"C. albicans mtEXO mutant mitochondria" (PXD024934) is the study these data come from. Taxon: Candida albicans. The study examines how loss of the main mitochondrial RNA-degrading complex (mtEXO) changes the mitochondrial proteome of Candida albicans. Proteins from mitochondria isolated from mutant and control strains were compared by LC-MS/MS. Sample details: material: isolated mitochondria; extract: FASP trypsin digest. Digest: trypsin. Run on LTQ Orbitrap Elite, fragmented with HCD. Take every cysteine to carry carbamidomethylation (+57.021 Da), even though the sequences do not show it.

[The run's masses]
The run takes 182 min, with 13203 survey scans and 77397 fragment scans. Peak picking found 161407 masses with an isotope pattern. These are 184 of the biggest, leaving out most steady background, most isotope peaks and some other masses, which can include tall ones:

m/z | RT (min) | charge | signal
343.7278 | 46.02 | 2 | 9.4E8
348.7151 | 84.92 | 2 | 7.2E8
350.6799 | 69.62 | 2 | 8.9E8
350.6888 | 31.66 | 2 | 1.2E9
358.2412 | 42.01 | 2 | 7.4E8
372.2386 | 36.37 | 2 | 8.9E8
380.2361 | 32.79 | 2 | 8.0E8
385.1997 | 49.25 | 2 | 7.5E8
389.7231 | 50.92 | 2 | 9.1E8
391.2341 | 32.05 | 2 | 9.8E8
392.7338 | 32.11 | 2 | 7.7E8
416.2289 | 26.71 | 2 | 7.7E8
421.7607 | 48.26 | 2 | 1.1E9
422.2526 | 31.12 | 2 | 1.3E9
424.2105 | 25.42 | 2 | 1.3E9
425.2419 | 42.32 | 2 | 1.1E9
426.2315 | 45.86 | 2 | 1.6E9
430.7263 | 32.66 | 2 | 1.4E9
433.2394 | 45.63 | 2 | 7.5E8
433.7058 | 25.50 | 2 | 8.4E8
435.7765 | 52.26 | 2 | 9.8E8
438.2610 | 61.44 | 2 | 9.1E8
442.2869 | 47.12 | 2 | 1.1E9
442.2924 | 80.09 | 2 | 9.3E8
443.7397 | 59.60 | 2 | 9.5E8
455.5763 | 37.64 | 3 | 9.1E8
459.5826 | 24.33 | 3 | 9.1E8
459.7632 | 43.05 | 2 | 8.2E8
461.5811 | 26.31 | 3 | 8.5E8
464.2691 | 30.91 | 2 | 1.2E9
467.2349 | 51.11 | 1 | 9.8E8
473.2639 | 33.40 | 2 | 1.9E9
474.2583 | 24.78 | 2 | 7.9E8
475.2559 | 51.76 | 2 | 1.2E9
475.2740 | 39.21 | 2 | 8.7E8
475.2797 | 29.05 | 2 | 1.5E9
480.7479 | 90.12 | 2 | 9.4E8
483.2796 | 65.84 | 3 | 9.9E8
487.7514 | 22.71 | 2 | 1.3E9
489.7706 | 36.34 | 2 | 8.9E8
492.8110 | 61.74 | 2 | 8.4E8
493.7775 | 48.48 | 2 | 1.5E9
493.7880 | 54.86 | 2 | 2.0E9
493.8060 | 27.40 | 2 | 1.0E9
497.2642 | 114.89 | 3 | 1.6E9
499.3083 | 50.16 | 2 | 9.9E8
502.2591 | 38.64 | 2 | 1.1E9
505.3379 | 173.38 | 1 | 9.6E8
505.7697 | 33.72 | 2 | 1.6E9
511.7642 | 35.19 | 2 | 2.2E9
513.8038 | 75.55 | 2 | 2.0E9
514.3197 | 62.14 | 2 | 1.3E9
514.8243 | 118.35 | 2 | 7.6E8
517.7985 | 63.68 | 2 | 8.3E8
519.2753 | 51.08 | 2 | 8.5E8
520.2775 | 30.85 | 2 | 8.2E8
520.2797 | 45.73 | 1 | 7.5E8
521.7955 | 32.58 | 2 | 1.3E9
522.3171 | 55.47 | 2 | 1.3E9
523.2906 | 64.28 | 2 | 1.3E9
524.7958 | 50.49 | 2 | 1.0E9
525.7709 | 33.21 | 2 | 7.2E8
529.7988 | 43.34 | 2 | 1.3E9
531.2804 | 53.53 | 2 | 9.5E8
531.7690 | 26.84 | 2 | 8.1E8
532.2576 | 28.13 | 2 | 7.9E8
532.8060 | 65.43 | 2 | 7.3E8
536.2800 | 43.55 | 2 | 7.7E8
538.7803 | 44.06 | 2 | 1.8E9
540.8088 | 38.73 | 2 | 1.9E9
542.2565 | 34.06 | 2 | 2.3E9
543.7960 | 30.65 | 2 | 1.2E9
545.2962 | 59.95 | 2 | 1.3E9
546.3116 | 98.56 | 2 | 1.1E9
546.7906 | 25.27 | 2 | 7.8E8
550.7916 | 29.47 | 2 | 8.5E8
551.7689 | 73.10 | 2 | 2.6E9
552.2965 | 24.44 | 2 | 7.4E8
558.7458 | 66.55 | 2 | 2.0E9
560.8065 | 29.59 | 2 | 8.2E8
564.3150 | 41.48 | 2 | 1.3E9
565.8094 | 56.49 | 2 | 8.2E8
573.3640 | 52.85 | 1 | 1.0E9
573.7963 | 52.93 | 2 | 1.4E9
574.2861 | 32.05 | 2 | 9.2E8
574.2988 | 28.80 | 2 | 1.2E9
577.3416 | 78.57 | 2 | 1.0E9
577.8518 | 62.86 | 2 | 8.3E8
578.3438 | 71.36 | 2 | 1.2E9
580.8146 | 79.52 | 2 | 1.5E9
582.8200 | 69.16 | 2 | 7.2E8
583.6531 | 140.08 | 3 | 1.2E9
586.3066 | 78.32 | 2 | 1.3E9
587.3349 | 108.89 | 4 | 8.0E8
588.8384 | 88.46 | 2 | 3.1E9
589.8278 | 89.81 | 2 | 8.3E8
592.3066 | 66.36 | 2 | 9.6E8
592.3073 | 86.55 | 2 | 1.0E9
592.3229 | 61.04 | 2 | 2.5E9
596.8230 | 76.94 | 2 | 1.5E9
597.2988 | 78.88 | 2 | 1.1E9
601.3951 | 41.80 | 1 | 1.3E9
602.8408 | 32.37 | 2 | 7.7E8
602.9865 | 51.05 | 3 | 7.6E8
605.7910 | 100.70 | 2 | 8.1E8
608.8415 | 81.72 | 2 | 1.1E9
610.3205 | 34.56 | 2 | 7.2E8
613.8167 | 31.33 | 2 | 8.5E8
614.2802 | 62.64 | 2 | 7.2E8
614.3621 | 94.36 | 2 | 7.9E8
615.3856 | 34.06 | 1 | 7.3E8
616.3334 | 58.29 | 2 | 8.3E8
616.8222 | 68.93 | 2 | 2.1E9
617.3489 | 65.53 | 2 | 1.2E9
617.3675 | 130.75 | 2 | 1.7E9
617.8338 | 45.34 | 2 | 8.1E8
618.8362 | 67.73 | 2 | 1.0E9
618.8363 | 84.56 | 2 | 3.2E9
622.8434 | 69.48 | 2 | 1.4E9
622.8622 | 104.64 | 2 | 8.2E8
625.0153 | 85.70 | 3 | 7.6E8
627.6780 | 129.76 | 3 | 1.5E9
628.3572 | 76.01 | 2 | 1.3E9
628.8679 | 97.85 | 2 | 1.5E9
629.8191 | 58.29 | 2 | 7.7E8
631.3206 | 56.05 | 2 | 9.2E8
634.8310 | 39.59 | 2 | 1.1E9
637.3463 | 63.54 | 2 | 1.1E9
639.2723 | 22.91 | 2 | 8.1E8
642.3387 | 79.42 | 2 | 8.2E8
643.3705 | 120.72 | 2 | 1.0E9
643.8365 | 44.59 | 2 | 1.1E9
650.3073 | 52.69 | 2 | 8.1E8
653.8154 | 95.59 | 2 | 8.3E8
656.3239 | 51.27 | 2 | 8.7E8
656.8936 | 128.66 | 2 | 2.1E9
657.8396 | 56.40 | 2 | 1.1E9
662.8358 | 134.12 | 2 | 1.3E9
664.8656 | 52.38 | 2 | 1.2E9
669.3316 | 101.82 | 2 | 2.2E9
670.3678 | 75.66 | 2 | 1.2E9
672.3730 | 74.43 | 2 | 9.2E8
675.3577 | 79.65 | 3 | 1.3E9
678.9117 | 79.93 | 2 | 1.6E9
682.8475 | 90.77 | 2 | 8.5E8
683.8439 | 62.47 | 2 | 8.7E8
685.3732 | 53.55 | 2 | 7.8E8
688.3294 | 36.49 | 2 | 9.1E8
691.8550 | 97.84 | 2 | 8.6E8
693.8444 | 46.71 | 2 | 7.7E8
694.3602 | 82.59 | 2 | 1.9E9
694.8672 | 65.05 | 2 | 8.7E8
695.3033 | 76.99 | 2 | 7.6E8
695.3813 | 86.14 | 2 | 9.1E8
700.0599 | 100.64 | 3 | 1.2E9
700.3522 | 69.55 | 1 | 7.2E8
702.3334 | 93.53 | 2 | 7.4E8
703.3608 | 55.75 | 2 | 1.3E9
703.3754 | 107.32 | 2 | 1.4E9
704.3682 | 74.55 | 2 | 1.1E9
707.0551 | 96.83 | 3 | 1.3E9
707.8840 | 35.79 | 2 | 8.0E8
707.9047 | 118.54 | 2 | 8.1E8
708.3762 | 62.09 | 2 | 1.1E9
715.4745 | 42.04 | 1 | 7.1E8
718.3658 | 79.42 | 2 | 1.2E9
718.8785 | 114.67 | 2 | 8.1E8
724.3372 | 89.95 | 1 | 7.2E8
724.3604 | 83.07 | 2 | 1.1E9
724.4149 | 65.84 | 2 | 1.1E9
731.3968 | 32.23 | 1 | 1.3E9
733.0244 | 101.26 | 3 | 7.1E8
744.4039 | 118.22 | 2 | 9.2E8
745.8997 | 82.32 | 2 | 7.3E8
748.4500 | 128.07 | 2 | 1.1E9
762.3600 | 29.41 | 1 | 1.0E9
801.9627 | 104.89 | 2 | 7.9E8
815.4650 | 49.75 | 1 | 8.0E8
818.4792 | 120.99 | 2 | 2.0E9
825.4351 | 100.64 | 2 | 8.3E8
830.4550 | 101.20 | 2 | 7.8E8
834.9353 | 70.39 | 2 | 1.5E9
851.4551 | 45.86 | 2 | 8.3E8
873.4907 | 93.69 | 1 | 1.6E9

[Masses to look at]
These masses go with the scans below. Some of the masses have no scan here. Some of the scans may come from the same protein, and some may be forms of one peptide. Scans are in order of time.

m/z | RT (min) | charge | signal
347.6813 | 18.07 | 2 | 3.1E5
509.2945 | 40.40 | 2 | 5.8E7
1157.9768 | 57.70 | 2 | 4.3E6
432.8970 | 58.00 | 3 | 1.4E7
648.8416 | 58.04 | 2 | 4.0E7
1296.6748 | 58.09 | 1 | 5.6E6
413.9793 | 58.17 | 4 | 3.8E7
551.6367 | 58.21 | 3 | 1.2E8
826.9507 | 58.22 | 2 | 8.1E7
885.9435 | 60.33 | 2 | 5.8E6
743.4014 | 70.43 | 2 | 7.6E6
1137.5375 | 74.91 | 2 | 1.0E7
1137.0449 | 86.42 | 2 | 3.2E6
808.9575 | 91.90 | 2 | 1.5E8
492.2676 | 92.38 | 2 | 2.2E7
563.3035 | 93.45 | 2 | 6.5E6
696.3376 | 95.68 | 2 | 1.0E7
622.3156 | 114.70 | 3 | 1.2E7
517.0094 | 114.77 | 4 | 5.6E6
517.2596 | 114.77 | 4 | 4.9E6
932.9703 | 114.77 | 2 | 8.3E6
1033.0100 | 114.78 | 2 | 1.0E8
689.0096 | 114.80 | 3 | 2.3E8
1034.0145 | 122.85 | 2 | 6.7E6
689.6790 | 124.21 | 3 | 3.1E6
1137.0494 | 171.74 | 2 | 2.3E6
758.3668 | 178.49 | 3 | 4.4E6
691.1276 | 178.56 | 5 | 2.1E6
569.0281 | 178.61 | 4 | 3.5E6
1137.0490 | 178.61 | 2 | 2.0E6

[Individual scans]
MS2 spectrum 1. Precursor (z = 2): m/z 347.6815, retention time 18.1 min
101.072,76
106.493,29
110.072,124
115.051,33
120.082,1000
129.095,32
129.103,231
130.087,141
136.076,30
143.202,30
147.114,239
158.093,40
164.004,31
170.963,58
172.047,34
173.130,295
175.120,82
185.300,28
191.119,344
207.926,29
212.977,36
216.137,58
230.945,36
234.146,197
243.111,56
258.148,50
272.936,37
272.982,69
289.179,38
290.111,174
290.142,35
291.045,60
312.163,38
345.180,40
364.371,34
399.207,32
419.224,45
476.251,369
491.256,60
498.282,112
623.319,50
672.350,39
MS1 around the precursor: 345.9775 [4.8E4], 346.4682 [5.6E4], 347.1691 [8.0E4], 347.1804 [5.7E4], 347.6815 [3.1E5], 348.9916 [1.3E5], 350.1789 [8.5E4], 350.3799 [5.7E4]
Annotated peaks: Q immonium = 101.072 | int GG = 115.051 | F immonium = 120.082 | y1-H2O = 129.103 | y1-NH3 = 130.087 | y1 = 147.114 | a2 = 191.119 | y2-H2O = 216.137 | y2 = 234.146 | int GGQ = 243.111 | y6²⁺ = 312.163 | y3-NH3 = 345.180 | y4 = 419.224 | y5 = 476.251 | y6 = 623.319
Interpretation: AFGGQSK (probable, 95%)
Protein: Succinate dehydrogenase [ubiquinone] flavoprotein subunit, mitochondrial (SDH12, Q5A1E8)

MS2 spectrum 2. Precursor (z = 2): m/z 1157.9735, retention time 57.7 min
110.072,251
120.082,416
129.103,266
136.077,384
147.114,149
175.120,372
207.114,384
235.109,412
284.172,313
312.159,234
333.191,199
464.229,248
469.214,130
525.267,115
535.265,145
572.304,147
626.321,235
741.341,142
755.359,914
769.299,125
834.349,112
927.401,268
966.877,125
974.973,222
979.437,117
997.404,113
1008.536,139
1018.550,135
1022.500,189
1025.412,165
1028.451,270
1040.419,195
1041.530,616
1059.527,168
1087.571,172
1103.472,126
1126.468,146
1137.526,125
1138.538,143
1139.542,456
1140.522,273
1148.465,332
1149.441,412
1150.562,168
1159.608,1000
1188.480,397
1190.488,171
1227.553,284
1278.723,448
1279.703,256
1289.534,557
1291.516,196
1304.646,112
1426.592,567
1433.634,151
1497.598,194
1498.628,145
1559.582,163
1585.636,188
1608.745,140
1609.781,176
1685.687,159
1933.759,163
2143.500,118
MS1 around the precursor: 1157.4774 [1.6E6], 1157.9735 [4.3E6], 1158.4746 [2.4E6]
Annotated peaks: H immonium = 110.072 | F immonium = 120.082 | Y immonium = 136.077 | y1 = 175.120 | a2 = 207.114 | b2 = 235.109 | y3 = 333.191 | y4 = 464.229 | b4 = 469.214 | y5 = 535.265 | y7 = 755.359 | y16-H2O²⁺ = 834.349 | y9 = 927.401 | y18²⁺ = 966.877 | b9 = 1025.412 | y10 = 1028.451 | y19²⁺ = 1040.419 | b10 = 1126.468 | prec-H2O²⁺ = 1148.465 | y11 = 1188.480 | y12 = 1289.534 | y13 = 1426.592 | y14 = 1497.598 | b14 = 1559.582 | y16 = 1685.687
Interpretation: AYFSCTSAHTCTGDGYAMASR at M+1 (secure, 99%)
Protein: a variant or close relative of Succinate dehydrogenase [ubiquinone] flavoprotein subunit, mitochondrial (SDH12, Q5A1E8)

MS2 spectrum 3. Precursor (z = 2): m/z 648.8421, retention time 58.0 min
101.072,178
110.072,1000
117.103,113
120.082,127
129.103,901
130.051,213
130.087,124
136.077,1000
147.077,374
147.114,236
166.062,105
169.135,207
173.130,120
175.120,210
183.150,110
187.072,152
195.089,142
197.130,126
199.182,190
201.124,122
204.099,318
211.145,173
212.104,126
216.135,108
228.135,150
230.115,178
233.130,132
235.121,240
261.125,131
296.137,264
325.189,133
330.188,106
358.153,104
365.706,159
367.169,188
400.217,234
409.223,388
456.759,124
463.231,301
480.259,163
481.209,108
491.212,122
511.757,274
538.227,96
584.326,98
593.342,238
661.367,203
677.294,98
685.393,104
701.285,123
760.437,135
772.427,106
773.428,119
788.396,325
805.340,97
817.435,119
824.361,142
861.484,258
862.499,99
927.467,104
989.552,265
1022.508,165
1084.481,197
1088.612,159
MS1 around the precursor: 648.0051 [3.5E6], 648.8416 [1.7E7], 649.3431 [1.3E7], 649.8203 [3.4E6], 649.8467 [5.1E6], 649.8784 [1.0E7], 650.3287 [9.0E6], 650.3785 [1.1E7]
Annotated peaks: Q immonium = 101.072 | H immonium = 110.072 | y1-NH3 = 130.051 | Y immonium = 136.077 | y1 = 147.077 | y2-NH3 = 187.072 | y2 = 204.099 | b3 = 296.137 | b7²⁺ = 365.706 | b8-H2O²⁺ = 400.217 | b8²⁺ = 409.223 | b9-H2O²⁺ = 456.759 | b5 = 480.259 | b6 = 593.342 | b8 = 817.435
Interpretation: TGHALLHSLYGQ (secure, 98%)
Protein: Succinate dehydrogenase [ubiquinone] flavoprotein subunit, mitochondrial (SDH12, Q5A1E8)

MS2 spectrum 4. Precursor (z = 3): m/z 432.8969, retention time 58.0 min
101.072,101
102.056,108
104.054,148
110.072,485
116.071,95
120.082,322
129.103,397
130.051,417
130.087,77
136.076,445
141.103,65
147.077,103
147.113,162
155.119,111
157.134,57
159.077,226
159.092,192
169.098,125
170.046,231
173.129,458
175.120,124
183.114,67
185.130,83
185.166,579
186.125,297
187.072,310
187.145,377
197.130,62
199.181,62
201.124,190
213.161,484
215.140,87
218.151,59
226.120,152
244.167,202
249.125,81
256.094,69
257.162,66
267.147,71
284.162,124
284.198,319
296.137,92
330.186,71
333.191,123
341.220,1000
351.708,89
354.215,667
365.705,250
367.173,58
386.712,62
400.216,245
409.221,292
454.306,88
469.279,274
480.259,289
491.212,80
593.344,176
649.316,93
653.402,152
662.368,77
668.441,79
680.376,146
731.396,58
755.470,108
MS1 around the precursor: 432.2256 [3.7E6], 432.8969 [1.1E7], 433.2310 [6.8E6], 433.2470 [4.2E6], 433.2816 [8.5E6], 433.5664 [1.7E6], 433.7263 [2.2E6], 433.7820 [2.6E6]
The same neutral mass as scan 3, at another charge and at about the same time. Shared peaks include that scan's b3, b5, b6, b7²⁺, b8²⁺ and y1.
Annotated peaks: Q immonium = 101.072 | H immonium = 110.072 | y1-NH3 = 130.051 | Y immonium = 136.076 | y1 = 147.077 | b2 = 159.077 | y2-NH3 = 187.072 | b3 = 296.137 | b7²⁺ = 365.705 | b4 = 367.173 | b8-H2O²⁺ = 400.216 | b8²⁺ = 409.221 | b5 = 480.259 | b6 = 593.344
Interpretation: TGHALLHSLYGQ (secure, 99%)
Protein: Succinate dehydrogenase [ubiquinone] flavoprotein subunit, mitochondrial (SDH12, Q5A1E8)

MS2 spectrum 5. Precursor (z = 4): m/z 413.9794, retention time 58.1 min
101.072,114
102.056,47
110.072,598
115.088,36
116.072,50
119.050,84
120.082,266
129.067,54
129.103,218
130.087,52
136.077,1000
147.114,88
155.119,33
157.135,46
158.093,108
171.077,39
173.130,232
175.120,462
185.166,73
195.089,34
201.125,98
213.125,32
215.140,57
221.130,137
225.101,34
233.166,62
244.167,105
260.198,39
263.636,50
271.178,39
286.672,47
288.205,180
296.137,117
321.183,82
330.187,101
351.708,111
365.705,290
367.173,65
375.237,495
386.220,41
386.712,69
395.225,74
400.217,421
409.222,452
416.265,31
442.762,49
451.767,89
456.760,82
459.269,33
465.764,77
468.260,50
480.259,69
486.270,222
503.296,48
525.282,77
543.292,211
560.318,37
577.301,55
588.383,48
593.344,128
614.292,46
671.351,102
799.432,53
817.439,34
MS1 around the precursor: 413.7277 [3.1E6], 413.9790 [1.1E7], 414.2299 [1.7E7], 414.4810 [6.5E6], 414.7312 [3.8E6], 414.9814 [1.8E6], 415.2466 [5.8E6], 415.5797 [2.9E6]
Relative to scan 3, this peptide measures about 356.22 Da heavier. Shared peaks include scan 3's b3, b5, b6, b7²⁺, b8 and b8²⁺. Moved by the same mass: that scan's y1 to 503.296 (y4 here), y2 to 560.318 (y5 here).
Annotated peaks: Q immonium = 101.072 | H immonium = 110.072 | Y immonium = 136.077 | y1-NH3 = 158.093 | int SL-CO = 173.130 | y1 = 175.120 | int GH = 195.089 | int SL = 201.125 | int HS = 225.101 | y2-NH3 = 271.178 | y2 = 288.205 | b3 = 296.137 | b7²⁺ = 365.705 | b4 = 367.173 | y3 = 375.237 | b8-H2O²⁺ = 400.217 | b8²⁺ = 409.222 | b9-H2O²⁺ = 456.760 | b9²⁺ = 465.764 | b5 = 480.259 | y4-NH3 = 486.270 | y4 = 503.296 | y5-NH3 = 543.292 | y5 = 560.318 | b6 = 593.344 | b8-H2O = 799.432 | b8 = 817.439
Interpretation: TGHALLHSLYGQSLR (secure, 99%)
Protein: Succinate dehydrogenase [ubiquinone] flavoprotein subunit, mitochondrial (SDH12, Q5A1E8)

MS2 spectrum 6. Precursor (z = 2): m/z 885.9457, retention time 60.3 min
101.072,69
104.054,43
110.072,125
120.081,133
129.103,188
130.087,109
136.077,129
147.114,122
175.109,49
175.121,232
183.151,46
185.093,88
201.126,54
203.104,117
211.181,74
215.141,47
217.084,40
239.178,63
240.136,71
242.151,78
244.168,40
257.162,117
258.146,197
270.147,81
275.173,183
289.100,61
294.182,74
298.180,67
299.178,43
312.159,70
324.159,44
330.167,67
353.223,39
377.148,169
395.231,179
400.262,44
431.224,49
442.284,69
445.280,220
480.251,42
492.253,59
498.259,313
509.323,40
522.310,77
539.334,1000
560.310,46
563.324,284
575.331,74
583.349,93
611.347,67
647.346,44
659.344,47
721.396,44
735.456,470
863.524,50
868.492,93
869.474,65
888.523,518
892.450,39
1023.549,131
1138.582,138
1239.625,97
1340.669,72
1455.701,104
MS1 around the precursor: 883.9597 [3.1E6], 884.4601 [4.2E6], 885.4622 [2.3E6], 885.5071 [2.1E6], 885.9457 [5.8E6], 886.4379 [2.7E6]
Annotated peaks: Q immonium = 101.072 | a2 = 175.109 | y1 = 175.121 | b2-H2O = 185.093 | b2 = 203.104 | y2-NH3 = 257.162 | int PVP = 294.182 | b3-H2O = 298.180 | int TLD-H2O = 312.159 | int TLD = 330.167 | b4 = 431.224 | y4 = 442.284 | y5-NH3 = 522.310 | y5 = 539.334 | y7 = 735.456 | y8 = 863.524 | y9 = 1023.549 | y10 = 1138.582 | y11 = 1239.625 | y12 = 1340.669 | y13 = 1455.701
Interpretation: TTLDTTDCQPVPPAVR (secure, 99%)
Protein: a variant or close relative of Succinate dehydrogenase [ubiquinone] flavoprotein subunit, mitochondrial (SDH12, Q5A1E8)

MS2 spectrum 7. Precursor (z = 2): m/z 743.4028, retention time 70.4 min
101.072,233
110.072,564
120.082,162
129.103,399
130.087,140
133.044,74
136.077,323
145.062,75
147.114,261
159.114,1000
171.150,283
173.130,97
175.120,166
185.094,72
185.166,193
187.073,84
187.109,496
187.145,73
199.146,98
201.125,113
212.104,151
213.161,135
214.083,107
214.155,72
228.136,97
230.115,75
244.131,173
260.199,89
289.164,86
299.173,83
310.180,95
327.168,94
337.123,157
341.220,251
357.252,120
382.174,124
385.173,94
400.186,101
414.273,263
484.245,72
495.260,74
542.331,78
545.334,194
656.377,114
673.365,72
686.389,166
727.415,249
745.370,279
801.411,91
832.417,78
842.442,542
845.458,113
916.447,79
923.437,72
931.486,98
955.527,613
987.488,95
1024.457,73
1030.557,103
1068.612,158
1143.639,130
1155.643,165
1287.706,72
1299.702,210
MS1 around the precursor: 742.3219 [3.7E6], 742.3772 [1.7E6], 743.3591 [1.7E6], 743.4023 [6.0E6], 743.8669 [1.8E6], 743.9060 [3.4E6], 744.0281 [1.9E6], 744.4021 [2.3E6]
Annotated peaks: Q immonium = 101.072 | y1-H2O = 129.103 | y1-NH3 = 130.087 | int GS = 145.062 | y1 = 147.114 | a2 = 159.114 | int SI-CO = 173.130 | int DA = 187.073 | b2 = 187.109 | int SI = 201.125 | b3 = 244.131 | y2 = 260.199 | y3 = 357.252 | b5-H2O = 400.186 | y4 = 414.273 | y5 = 542.331 | y6 = 656.377 | y7 = 727.415 | y8 = 842.442 | y9 = 955.527 | y10 = 1068.612 | y11 = 1155.643 | y13 = 1299.702
Interpretation: SVGSSIIDANQGPIK (secure, 99%)
Protein: Ato2p (ATO2, A0A1D8PJ42)

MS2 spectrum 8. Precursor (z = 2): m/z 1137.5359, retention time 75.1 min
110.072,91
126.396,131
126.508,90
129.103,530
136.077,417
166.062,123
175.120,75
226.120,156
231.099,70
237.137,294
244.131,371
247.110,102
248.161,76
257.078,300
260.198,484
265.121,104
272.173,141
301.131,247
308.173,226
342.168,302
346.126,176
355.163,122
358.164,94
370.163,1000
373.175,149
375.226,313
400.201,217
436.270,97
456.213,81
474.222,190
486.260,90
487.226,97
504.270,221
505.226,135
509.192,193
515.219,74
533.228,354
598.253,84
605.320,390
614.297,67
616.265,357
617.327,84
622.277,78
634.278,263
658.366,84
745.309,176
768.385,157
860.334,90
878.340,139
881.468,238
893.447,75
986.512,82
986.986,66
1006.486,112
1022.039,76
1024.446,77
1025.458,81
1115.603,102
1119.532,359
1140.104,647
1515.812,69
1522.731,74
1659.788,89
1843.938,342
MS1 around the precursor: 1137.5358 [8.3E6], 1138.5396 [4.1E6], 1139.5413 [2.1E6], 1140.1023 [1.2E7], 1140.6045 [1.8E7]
Annotated peaks: none
Interpretation: none found

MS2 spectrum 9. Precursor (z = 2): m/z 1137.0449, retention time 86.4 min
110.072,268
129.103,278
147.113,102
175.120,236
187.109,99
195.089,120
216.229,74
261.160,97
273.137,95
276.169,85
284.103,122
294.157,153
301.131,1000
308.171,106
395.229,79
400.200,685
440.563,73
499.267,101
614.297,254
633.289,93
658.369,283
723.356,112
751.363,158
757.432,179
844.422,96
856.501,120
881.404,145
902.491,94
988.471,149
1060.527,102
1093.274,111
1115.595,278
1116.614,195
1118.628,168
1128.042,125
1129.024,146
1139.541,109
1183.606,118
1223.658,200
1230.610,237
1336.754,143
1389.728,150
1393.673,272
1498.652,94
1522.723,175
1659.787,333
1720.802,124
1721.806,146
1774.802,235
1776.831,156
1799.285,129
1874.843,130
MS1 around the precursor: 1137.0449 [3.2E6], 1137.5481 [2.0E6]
Annotated peaks: H immonium = 110.072 | y1 = 175.120 | a2 = 273.137 | b2 = 301.131 | b3 = 400.200 | b4 = 499.267 | b5 = 614.297 | y8 = 658.369 | a6 = 723.356 | b6 = 751.363 | y9 = 757.432 | y10 = 856.501 | y12 = 1115.595 | prec-H2O²⁺ = 1128.042 | y13 = 1230.610 | y14 = 1393.673 | b12-H2O = 1498.652 | y15 = 1522.723 | y16 = 1659.787 | y17 = 1774.802
Interpretation: YHVVDHEYDCVVVGAGGAGLR (secure, 99%)
Protein: Succinate dehydrogenase [ubiquinone] flavoprotein subunit, mitochondrial (SDH12, Q5A1E8)

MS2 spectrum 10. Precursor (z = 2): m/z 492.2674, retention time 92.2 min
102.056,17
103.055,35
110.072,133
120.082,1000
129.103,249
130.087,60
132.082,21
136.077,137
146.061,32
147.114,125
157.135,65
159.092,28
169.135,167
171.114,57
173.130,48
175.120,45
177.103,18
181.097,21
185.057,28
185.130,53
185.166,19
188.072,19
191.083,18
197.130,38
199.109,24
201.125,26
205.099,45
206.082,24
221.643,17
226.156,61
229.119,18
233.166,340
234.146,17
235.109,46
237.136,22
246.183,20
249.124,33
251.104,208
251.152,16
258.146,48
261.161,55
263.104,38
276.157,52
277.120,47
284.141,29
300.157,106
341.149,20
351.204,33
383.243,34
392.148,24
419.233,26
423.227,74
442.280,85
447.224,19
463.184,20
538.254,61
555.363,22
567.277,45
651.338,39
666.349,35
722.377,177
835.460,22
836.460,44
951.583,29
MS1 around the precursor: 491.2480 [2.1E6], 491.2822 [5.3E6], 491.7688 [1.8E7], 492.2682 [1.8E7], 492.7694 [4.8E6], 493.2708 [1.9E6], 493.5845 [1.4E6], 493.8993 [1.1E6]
Annotated peaks: E immonium = 102.056 | F immonium = 120.082 | y1-H2O = 129.103 | y1-NH3 = 130.087 | y1 = 147.114 | int IA-CO = 157.135 | int IA = 185.130 | int ID-CO = 201.125 | int ID = 229.119 | a2 = 233.166 | int DF-CO = 235.109 | int FE-CO = 249.124 | y2-H2O = 258.146 | b2 = 261.161 | int DF = 263.104 | y2 = 276.157 | int FE = 277.120 | int AID = 300.157 | int DFE = 392.148 | y3 = 423.227 | int AIDF = 447.224 | y4 = 538.254 | y5 = 651.338 | y6 = 722.377 | y7 = 835.460 | y7 isotope = 836.460
Interpretation: FIAIDFEK at M+1 (probable, 90%)

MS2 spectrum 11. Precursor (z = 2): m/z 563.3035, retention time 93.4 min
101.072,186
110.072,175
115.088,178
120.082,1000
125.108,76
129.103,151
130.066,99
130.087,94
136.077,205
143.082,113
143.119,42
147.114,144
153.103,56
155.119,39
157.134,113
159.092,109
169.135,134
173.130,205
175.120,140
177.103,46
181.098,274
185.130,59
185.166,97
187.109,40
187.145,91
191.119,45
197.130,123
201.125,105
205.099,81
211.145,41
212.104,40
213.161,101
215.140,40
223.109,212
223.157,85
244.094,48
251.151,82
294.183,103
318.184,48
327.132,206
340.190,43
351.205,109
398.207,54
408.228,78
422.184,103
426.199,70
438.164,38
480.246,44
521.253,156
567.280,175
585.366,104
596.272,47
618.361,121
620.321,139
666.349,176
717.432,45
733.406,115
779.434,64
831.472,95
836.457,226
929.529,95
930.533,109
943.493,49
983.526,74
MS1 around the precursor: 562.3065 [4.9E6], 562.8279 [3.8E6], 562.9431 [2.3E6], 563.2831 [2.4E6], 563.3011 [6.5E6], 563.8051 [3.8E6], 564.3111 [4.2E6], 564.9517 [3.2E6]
Annotated peaks: a2 = 115.088 | F immonium = 120.082 | y1-H2O = 129.103 | y1-NH3 = 130.087 | b2 = 143.082 | y1 = 147.114 | y2 = 294.183 | int FGL = 318.184 | y3 = 351.205 | y4 = 480.246 | y5 = 567.280 | y6 = 666.349 | y7 = 779.434 | y8 = 836.457 | y9 = 983.526
Interpretation: AAFGLVSEGFK (secure, 99%)
Protein: Succinate dehydrogenase [ubiquinone] flavoprotein subunit, mitochondrial (SDH12, Q5A1E8)

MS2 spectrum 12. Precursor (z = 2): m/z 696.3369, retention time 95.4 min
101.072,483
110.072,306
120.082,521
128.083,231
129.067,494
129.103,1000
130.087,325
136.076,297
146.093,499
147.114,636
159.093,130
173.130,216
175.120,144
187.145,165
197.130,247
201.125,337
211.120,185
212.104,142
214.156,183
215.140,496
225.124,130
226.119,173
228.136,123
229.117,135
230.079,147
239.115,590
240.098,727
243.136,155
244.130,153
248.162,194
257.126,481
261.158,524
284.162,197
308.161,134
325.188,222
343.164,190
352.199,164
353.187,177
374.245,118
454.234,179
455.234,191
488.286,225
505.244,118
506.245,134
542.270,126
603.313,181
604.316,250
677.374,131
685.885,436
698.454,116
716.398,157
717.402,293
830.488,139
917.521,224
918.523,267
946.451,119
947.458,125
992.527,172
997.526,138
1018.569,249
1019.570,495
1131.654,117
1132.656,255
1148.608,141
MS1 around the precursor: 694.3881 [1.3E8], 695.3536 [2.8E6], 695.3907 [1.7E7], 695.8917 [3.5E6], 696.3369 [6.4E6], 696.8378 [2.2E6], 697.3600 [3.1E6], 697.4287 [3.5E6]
Annotated peaks: Q immonium = 101.072 | H immonium = 110.072 | y1-H2O = 129.103 | y1-NH3 = 130.087 | Y immonium = 136.076 | y1 = 147.114 | y2 = 248.162 | y4 = 542.270
Interpretation: LGDQDAIHYMTK (outside chance, 35%) / something unlisted (favoured, 65%)
Protein: Succinate dehydrogenase [ubiquinone] flavoprotein subunit, mitochondrial (SDH12, Q5A1E8), if the peptide is right

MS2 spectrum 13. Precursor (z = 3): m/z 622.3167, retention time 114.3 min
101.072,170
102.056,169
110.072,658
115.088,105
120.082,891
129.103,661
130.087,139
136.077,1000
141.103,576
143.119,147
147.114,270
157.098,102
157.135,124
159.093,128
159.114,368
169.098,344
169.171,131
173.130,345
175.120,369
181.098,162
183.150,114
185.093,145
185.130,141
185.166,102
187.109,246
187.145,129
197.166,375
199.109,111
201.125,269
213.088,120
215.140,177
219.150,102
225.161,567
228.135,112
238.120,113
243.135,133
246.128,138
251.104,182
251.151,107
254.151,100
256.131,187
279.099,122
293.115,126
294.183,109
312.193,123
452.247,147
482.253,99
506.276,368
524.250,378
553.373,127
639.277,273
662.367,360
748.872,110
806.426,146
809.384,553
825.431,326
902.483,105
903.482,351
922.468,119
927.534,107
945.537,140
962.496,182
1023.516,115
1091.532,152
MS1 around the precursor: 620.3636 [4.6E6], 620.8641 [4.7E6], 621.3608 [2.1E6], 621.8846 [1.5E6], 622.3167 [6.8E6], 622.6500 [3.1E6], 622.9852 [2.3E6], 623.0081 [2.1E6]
Annotated peaks: E immonium = 102.056 | H immonium = 110.072 | F immonium = 120.082 | Y immonium = 136.077 | a2 = 141.103 | b2 = 169.098 | y1 = 175.120 | a3 = 228.135 | b3-H2O = 238.120 | int GVP = 254.151 | b3 = 256.131 | y4 = 506.276 | y6 = 662.367 | y12²⁺ = 748.872 | y7 = 825.431 | y8 = 962.496 | y9 = 1091.532
Interpretation: PASIYELEHYGVPFSR (secure, 99%)
Protein: Succinate dehydrogenase [ubiquinone] flavoprotein subunit, mitochondrial (SDH12, Q5A1E8)

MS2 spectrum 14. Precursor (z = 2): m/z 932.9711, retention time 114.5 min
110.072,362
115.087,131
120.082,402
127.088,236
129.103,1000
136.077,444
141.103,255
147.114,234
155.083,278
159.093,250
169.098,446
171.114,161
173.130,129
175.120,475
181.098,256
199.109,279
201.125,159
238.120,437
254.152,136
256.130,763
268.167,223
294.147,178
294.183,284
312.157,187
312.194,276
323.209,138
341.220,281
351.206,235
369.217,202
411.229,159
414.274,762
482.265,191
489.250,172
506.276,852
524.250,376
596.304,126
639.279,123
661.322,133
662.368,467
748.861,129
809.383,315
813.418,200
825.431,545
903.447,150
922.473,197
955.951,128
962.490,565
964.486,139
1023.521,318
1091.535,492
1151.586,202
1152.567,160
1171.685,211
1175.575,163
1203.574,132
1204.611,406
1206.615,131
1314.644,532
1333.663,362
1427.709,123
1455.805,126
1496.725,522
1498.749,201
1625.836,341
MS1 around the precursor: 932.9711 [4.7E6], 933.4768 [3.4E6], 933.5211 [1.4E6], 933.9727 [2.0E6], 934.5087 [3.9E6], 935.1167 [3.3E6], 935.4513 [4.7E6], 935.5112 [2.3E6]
The same neutral mass as scan 13, in a different charge state and at about the same time. Shared peaks include that scan's b3, y1, y4, y6, y7, y8, y9 and y12²⁺.
Annotated peaks: H immonium = 110.072 | F immonium = 120.082 | Y immonium = 136.077 | a2 = 141.103 | b2 = 169.098 | int SI-CO = 173.130 | y1 = 175.120 | int SI = 201.125 | b3-H2O = 238.120 | int GVP = 254.152 | b3 = 256.130 | a4 = 341.220 | b4-H2O = 351.206 | b4 = 369.217 | y4-NH3 = 489.250 | y4 = 506.276 | b6 = 661.322 | y6 = 662.368 | y12²⁺ = 748.861 | y7 = 825.431 | b8 = 903.447 | y8 = 962.490 | y9 = 1091.535 | a10 = 1175.575 | b10 = 1203.574 | y10 = 1204.611 | y11 = 1333.663 | y12 = 1496.725
Interpretation: PASIYELEHYGVPFSR (secure, 99%)
Protein: Succinate dehydrogenase [ubiquinone] flavoprotein subunit, mitochondrial (SDH12, Q5A1E8)

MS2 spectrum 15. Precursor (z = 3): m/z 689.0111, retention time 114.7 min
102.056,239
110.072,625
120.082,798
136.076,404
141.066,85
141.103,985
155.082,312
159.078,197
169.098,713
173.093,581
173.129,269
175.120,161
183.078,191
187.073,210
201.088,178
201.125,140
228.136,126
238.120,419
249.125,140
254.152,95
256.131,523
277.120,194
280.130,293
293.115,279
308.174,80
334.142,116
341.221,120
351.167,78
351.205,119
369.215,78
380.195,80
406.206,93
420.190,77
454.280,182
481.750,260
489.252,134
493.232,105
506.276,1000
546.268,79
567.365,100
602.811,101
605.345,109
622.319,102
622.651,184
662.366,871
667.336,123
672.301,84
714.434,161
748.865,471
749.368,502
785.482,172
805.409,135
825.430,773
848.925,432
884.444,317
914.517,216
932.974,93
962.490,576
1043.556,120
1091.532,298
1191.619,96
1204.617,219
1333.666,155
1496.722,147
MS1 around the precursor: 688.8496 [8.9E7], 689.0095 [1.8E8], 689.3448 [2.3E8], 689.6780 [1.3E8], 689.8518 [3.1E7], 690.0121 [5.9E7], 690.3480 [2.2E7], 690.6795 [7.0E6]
Compared with scan 13, this peptide measures about 200.08 Da heavier. Shared peaks include that scan's y1, y4, y6, y7, y8, y9 and y12²⁺.
Annotated peaks: a1 = 102.056 | H immonium = 110.072 | F immonium = 120.082 | Y immonium = 136.076 | int AS-H2O = 141.066 | int AP-CO = 141.103 | int AS = 159.078 | int AP = 169.098 | a2 = 173.093 | int SI-CO = 173.129 | y1 = 175.120 | b2-H2O = 183.078 | b2 = 201.088 | int SI = 201.125 | int PAS-H2O = 238.120 | int GVP = 254.152 | int PAS = 256.131 | b3-H2O = 280.130 | int YE = 293.115 | b4-H2O = 351.167 | int PASI = 369.215 | int LEH = 380.195 | y8²⁺ = 481.750 | y4-NH3 = 489.252 | int SIYE = 493.232 | y4 = 506.276 | y9²⁺ = 546.268 | y10²⁺ = 602.811 | y5 = 605.345 | y16³⁺ = 622.319 | y16³⁺ isotope = 622.651 | y6 = 662.366 | y11²⁺ = 667.336 | y12²⁺ = 748.865 | y12²⁺ isotope = 749.368 | y13²⁺ = 805.409 | y7 = 825.430 | y14²⁺ = 848.925 | y15²⁺ = 884.444 | y16²⁺ = 932.974 | y8 = 962.490 | y9 = 1091.532 | y10 = 1204.617 | y11 = 1333.666 | y12 = 1496.722
Interpretation: EAPASIYELEHYGVPFSR (secure, 99%)
Protein: Succinate dehydrogenase [ubiquinone] flavoprotein subunit, mitochondrial (SDH12, Q5A1E8)

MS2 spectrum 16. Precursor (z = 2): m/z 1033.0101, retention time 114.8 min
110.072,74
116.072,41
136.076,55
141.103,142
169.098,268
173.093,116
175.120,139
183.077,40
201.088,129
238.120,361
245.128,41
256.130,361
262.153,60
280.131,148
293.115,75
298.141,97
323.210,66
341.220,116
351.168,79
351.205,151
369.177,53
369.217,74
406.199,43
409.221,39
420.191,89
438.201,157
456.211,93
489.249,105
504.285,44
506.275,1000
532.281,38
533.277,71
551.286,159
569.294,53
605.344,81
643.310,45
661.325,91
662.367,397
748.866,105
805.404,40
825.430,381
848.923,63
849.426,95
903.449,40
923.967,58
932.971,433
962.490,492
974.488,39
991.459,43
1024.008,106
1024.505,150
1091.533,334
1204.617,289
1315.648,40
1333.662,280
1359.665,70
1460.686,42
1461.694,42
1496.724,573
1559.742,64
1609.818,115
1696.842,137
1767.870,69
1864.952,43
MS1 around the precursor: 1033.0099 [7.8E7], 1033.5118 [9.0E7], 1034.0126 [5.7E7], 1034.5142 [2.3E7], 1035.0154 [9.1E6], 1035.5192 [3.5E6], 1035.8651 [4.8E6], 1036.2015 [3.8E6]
Same neutral mass as scan 15, at another charge and at about the same time. Recurring here: scan 15's y9, y10, y11, y12, y12²⁺, y13²⁺, y14²⁺ and y16²⁺.
Annotated peaks: H immonium = 110.072 | Y immonium = 136.076 | int AP-CO = 141.103 | int AP = 169.098 | a2 = 173.093 | y1 = 175.120 | b2-H2O = 183.077 | b2 = 201.088 | int PAS-H2O = 238.120 | y2-NH3 = 245.128 | int PAS = 256.130 | y2 = 262.153 | b3-H2O = 280.131 | int YE = 293.115 | b3 = 298.141 | b4-H2O = 351.168 | b4 = 369.177 | int PASI = 369.217 | int IYE = 406.199 | y3 = 409.221 | b5-H2O = 438.201 | b5 = 456.211 | y4-NH3 = 489.249 | y4 = 506.275 | int PASIY = 532.281 | b6-H2O = 551.286 | b6 = 569.294 | y5 = 605.344 | int PASIYE = 661.325 | y6 = 662.367 | y12²⁺ = 748.866 | y13²⁺ = 805.404 | y7 = 825.430 | y14²⁺ = 848.923 | y14²⁺ isotope = 849.426 | y16-H2O²⁺ = 923.967 | y16²⁺ = 932.971 | y8 = 962.490 | b9 = 974.488 | prec-H2O²⁺ = 1024.008 | prec-NH3²⁺ = 1024.505 | y9 = 1091.533 | y10 = 1204.617 | y11-H2O = 1315.648 | y11 = 1333.662 | b13 = 1460.686 | b13 isotope = 1461.694 | y12 = 1496.724 | b14 = 1559.742 | y13 = 1609.818 | y14 = 1696.842 | y15 = 1767.870
Interpretation: EAPASIYELEHYGVPFSR (secure, 99%)
Protein: Succinate dehydrogenase [ubiquinone] flavoprotein subunit, mitochondrial (SDH12, Q5A1E8)

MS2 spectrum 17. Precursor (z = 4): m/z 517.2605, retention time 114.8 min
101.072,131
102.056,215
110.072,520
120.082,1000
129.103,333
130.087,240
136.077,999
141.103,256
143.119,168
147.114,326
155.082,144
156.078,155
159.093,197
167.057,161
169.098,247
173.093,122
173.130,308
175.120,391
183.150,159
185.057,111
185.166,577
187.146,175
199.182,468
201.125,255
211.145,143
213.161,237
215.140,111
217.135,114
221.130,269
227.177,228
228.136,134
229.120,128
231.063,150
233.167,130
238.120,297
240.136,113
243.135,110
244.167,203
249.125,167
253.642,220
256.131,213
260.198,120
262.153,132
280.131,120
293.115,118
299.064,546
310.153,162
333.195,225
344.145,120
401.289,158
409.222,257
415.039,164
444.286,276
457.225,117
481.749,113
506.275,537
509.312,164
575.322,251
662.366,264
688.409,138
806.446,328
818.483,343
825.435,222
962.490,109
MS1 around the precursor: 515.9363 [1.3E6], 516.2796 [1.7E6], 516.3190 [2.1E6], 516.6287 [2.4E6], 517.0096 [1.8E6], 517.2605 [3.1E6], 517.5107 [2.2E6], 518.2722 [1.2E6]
Annotated peaks: a1 = 102.056 | H immonium = 110.072 | F immonium = 120.082 | Y immonium = 136.077 | a2 = 173.093 | y1 = 175.120 | int PAS-H2O = 238.120 | int APA = 240.136 | y4²⁺ = 253.642 | int PAS = 256.131 | y2 = 262.153 | b3-H2O = 280.131 | y3 = 409.222 | int HYGV = 457.225 | y8²⁺ = 481.749 | y4 = 506.275 | y6 = 662.366 | y7 = 825.435 | y8 = 962.490
Interpretation: EAPASIYELEHYGVPFSR at M+1 (probable, 90%)
Protein: Succinate dehydrogenase [ubiquinone] flavoprotein subunit, mitochondrial (SDH12, Q5A1E8)

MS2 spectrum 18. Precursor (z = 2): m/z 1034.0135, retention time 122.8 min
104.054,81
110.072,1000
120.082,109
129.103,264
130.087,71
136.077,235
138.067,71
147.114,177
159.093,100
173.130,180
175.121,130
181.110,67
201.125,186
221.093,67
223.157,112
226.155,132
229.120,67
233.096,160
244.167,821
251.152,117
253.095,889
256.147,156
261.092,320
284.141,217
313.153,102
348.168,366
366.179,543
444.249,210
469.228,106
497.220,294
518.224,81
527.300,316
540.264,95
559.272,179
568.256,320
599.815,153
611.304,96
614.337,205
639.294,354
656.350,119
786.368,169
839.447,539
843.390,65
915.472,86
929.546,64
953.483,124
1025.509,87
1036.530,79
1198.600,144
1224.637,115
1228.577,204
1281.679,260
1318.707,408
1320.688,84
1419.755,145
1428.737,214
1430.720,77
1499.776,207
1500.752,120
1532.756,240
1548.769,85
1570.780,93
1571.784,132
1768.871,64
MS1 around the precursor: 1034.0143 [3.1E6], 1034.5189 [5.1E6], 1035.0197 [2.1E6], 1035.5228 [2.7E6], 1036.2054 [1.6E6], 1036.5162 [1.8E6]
Annotated peaks: M immonium = 104.054 | H immonium = 110.072 | F immonium = 120.082 | y1-H2O = 129.103 | y1-NH3 = 130.087 | y1 = 147.114 | W immonium = 159.093 | int DL-CO = 201.125 | y2-H2O = 226.155 | int DL = 229.120 | y2 = 244.167 | b2 = 253.095 | int PW-CO = 256.147 | int PW = 284.141 | int PGAS = 313.153 | b3-H2O = 348.168 | b3 = 366.179 | a4 = 469.228 | b4 = 497.220 | y4 = 527.300 | a5 = 540.264 | b5 = 568.256 | a6 = 611.304 | y5 = 614.337 | b6 = 639.294 | b7 = 786.368 | y8 = 839.447 | b8 = 843.390 | y9 = 953.483 | prec-NH3²⁺ = 1025.509 | y12 = 1224.637 | b12 = 1228.577 | y13 = 1281.679 | y14 = 1428.737 | y15 = 1499.776
Interpretation: HDLMAAFGGTLNPGASPWPK (secure, 99%)
Protein: Ato2p (ATO2, A0A1D8PJ42)

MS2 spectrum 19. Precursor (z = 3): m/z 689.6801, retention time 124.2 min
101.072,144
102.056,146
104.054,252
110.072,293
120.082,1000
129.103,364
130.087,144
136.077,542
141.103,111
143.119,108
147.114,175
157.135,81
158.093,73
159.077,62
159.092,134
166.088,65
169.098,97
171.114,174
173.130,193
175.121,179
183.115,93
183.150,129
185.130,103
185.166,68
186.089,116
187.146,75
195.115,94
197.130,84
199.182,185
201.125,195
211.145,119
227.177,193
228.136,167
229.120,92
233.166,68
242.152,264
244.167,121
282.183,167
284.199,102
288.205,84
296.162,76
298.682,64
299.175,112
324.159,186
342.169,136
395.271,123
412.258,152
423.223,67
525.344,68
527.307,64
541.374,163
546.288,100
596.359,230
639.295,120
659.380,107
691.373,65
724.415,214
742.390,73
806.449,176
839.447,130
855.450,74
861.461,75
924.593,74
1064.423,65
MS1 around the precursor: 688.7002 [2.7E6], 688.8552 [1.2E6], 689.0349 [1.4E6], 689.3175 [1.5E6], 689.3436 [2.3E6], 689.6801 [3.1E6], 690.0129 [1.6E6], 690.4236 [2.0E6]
Same neutral mass as scan 18, in a different charge state. The peaks in common include that scan's b6, y1, y2, y4 and y8.
Annotated peaks: M immonium = 104.054 | H immonium = 110.072 | F immonium = 120.082 | y1-H2O = 129.103 | y1-NH3 = 130.087 | y1 = 147.114 | W immonium = 159.092 | y2 = 244.167 | y4 = 527.307 | b6 = 639.295 | y7 = 742.390 | y8 = 839.447
Interpretation: HDLMAAFGGTLNPGASPWPK (probable, 90%)
Protein: Ato2p (ATO2, A0A1D8PJ42)

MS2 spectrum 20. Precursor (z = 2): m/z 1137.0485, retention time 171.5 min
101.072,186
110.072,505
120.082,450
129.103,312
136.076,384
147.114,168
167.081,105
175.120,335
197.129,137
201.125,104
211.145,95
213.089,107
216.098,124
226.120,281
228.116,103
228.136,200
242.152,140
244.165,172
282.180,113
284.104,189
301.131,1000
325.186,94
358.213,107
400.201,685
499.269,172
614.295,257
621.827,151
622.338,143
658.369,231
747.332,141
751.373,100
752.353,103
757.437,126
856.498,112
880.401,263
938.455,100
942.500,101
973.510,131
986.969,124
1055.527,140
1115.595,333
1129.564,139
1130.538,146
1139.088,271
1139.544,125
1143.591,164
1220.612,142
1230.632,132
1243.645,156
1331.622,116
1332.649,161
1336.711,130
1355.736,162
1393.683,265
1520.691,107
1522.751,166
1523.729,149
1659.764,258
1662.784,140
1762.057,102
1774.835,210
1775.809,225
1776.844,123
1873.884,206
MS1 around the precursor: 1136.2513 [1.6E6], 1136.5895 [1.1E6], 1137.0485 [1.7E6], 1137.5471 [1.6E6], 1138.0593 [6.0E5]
Same precursor as scan 9, but 85 min later. Recurring here: scan 9's y9, y10, y12, y13, y14, y15, y16 and y17.
Annotated peaks: H immonium = 110.072 | Y immonium = 136.076 | y1 = 175.120 | int VGA = 228.136 | int AGL = 242.152 | b2 = 301.131 | b3 = 400.201 | b4 = 499.269 | b5 = 614.295 | y8 = 658.369 | y9 = 757.437 | y10 = 856.498 | b7 = 880.401 | y19²⁺ = 986.969 | y20²⁺ = 1055.527 | y12 = 1115.595 | y13 = 1230.632 | y14 = 1393.683 | y15 = 1522.751 | y16 = 1659.764 | y17 = 1774.835 | y18 = 1873.884
Interpretation: YHVVDHEYDCVVVGAGGAGLR (secure, 99%)
Protein: Succinate dehydrogenase [ubiquinone] flavoprotein subunit, mitochondrial (SDH12, Q5A1E8)

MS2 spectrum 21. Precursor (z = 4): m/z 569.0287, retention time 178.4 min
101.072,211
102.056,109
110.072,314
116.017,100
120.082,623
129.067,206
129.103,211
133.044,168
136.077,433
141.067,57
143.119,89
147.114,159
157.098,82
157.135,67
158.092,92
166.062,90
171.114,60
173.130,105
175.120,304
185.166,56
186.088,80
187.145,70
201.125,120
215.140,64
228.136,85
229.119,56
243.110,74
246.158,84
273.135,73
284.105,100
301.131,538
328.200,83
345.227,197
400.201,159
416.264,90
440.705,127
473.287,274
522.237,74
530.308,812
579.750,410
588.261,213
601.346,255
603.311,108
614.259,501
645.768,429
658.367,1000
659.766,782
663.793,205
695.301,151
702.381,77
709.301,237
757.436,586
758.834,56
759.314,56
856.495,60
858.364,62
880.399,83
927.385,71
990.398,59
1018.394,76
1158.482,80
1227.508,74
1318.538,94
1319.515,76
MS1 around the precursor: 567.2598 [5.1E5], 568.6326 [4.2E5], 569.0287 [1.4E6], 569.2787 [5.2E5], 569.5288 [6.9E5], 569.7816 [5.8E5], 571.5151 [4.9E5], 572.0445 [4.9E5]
Same neutral mass as scan 20, at another charge, but 7 min later. Recurring here: scan 20's b2, b3, b7, y1, y8 and y9.
Annotated peaks: int GA-CO = 101.072 | E immonium = 102.056 | H immonium = 110.072 | int GA = 129.067 | int VG-CO = 129.103 | C(cam) immonium = 133.044 | Y immonium = 136.077 | int GL-CO = 143.119 | int VG = 157.098 | y1-NH3 = 158.092 | int GL = 171.114 | y1 = 175.120 | int GAG = 186.088 | int VGA = 228.136 | int GAGG = 243.110 | a2 = 273.135 | b2 = 301.131 | y3-NH3 = 328.200 | y3 = 345.227 | b3 = 400.201 | y4 = 416.264 | b7²⁺ = 440.705 | y5 = 473.287 | b8²⁺ = 522.237 | y6 = 530.308 | b9²⁺ = 579.750 | y7 = 601.346 | y8 = 658.367 | b10²⁺ = 659.766 | b11²⁺ = 709.301 | y9 = 757.436 | b12²⁺ = 758.834 | b7 = 880.399 | b9 = 1158.482
Interpretation: YHVVDHEYDCVVVGAGGAGLR (secure, 99%)
Protein: Succinate dehydrogenase [ubiquinone] flavoprotein subunit, mitochondrial (SDH12, Q5A1E8)

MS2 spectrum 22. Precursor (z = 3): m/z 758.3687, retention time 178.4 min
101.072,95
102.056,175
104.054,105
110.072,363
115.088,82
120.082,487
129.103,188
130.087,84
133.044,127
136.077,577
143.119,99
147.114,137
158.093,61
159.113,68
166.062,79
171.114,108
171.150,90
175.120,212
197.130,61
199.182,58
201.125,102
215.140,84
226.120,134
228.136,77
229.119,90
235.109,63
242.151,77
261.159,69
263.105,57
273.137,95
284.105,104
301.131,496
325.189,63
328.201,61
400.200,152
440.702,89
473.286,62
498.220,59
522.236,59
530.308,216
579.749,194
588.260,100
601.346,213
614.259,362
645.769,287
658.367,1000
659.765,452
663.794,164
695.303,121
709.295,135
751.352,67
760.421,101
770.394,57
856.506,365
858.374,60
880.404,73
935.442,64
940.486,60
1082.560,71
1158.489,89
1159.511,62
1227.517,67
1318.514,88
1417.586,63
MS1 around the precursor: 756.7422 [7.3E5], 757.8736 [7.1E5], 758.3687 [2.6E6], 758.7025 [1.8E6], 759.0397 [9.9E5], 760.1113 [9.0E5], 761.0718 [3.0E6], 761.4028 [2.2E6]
The same neutral mass as scan 21, at another charge and at about the same time. The peaks in common include that scan's b9²⁺, b10²⁺, b11²⁺, y1, y5, y6, y7 and y8.
Annotated peaks: E immonium = 102.056 | H immonium = 110.072 | C(cam) immonium = 133.044 | Y immonium = 136.077 | int GL-CO = 143.119 | y1-NH3 = 158.093 | int GL = 171.114 | y1 = 175.120 | int VGA = 228.136 | int AGL = 242.151 | a2 = 273.137 | b2 = 301.131 | y3-NH3 = 328.201 | b3 = 400.200 | b7²⁺ = 440.702 | y5 = 473.286 | b8²⁺ = 522.236 | y6 = 530.308 | b9²⁺ = 579.749 | y7 = 601.346 | y8 = 658.367 | b10²⁺ = 659.765 | b11²⁺ = 709.295 | b6 = 751.352 | y10 = 856.506 | b7 = 880.404 | b9 = 1158.489 | b10 = 1318.514 | b11 = 1417.586
Interpretation: YHVVDHEYDCVVVGAGGAGLR (secure, 99%)
Protein: Succinate dehydrogenase [ubiquinone] flavoprotein subunit, mitochondrial (SDH12, Q5A1E8)

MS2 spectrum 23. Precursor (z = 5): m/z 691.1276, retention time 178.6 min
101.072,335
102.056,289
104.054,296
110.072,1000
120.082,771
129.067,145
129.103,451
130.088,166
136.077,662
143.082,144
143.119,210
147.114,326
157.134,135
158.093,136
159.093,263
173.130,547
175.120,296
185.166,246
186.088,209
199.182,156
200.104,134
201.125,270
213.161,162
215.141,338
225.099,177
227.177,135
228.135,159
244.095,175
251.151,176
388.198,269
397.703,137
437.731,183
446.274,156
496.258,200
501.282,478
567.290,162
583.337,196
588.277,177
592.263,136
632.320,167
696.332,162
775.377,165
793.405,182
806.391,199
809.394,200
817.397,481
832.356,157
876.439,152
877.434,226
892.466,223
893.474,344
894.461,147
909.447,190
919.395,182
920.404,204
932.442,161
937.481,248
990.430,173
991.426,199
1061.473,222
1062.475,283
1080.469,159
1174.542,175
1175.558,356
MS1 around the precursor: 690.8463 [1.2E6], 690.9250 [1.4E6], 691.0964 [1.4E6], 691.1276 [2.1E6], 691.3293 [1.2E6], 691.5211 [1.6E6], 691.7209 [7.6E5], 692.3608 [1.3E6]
Annotated peaks: Q immonium = 101.072 | M immonium = 104.054 | H immonium = 110.072 | F immonium = 120.082 | y1-H2O = 129.103 | y1-NH3 = 130.088 | Y immonium = 136.077 | y1 = 147.114 | W immonium = 159.093 | b2 = 225.099 | int GGI = 228.135 | b5 = 496.258 | b6 = 567.290 | b9 = 809.394 | y7 = 909.447 | y14-NH3²⁺ = 920.404
Interpretation: SHTVAAQGGINAALGNMHADDWHWHFYDTVK at M+2 (uncertain, 40%) / SHTVAAQGGINAALGN[Deamidated]MHADDWHWHFYDTVK at M+1 (outside chance, 15%) / something unlisted (uncertain, 45%)
A deamidated peptide is hard to tell from a heavier isotope of the unmodified one.
Protein: Succinate dehydrogenase [ubiquinone] flavoprotein subunit, mitochondrial (SDH12, Q5A1E8), if the peptide is right

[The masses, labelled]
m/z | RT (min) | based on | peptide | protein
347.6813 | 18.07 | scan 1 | AFGGQSK | SDH12
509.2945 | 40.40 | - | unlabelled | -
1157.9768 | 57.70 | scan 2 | AYFSCTSAHTCTGDGYAMASR at M+1 | a variant or close relative of SDH12
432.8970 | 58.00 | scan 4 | TGHALLHSLYGQ | SDH12
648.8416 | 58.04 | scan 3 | TGHALLHSLYGQ | SDH12
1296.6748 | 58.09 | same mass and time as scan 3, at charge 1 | TGHALLHSLYGQ | SDH12
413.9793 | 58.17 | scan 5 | TGHALLHSLYGQSLR | SDH12
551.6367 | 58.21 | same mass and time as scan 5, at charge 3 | TGHALLHSLYGQSLR | SDH12
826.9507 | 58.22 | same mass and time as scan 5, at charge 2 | TGHALLHSLYGQSLR | SDH12
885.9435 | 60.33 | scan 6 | TTLDTTDCQPVPPAVR | a variant or close relative of SDH12
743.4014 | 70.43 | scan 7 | SVGSSIIDANQGPIK | ATO2
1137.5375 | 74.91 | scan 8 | unlabelled | -
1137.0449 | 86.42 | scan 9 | YHVVDHEYDCVVVGAGGAGLR | SDH12
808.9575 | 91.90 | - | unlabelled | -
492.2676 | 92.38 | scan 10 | FIAIDFEK at M+1 | -
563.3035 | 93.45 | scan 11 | AAFGLVSEGFK | SDH12
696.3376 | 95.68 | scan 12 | LGDQDAIHYMTK (only a guess) | SDH12, if the peptide is right
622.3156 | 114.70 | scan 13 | PASIYELEHYGVPFSR | SDH12
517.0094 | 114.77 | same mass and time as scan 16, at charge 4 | EAPASIYELEHYGVPFSR | SDH12
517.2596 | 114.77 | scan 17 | EAPASIYELEHYGVPFSR at M+1 | SDH12
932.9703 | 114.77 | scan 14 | PASIYELEHYGVPFSR | SDH12
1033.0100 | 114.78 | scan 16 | EAPASIYELEHYGVPFSR | SDH12
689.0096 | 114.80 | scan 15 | EAPASIYELEHYGVPFSR | SDH12
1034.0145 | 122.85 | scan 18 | HDLMAAFGGTLNPGASPWPK | ATO2
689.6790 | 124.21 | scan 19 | HDLMAAFGGTLNPGASPWPK | ATO2
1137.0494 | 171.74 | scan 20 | YHVVDHEYDCVVVGAGGAGLR | SDH12
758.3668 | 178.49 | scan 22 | YHVVDHEYDCVVVGAGGAGLR | SDH12
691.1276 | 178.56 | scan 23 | SHTVAAQGGINAALGNMHADDWHWHFYDTVK at M+2 (only a guess) | SDH12, if the peptide is right
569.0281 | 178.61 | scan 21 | YHVVDHEYDCVVVGAGGAGLR | SDH12
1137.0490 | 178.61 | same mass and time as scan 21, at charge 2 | YHVVDHEYDCVVVGAGGAGLR | SDH12

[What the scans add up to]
- Scans 1, 2, 3, 4, 5, 6, 9, 11, 13, 14, 15, 16, 17, 20, 21 and 22: 9 peptides of Succinate dehydrogenase [ubiquinone] flavoprotein subunit, mitochondrial (SDH12, Q5A1E8) or of its close relatives. Scans 12 and 23 may belong here too.
- Scans 7, 18 and 19: 2 peptides of Ato2p (ATO2, A0A1D8PJ42). These scans cover residues 9-23 and 45-64 of its 265 residues.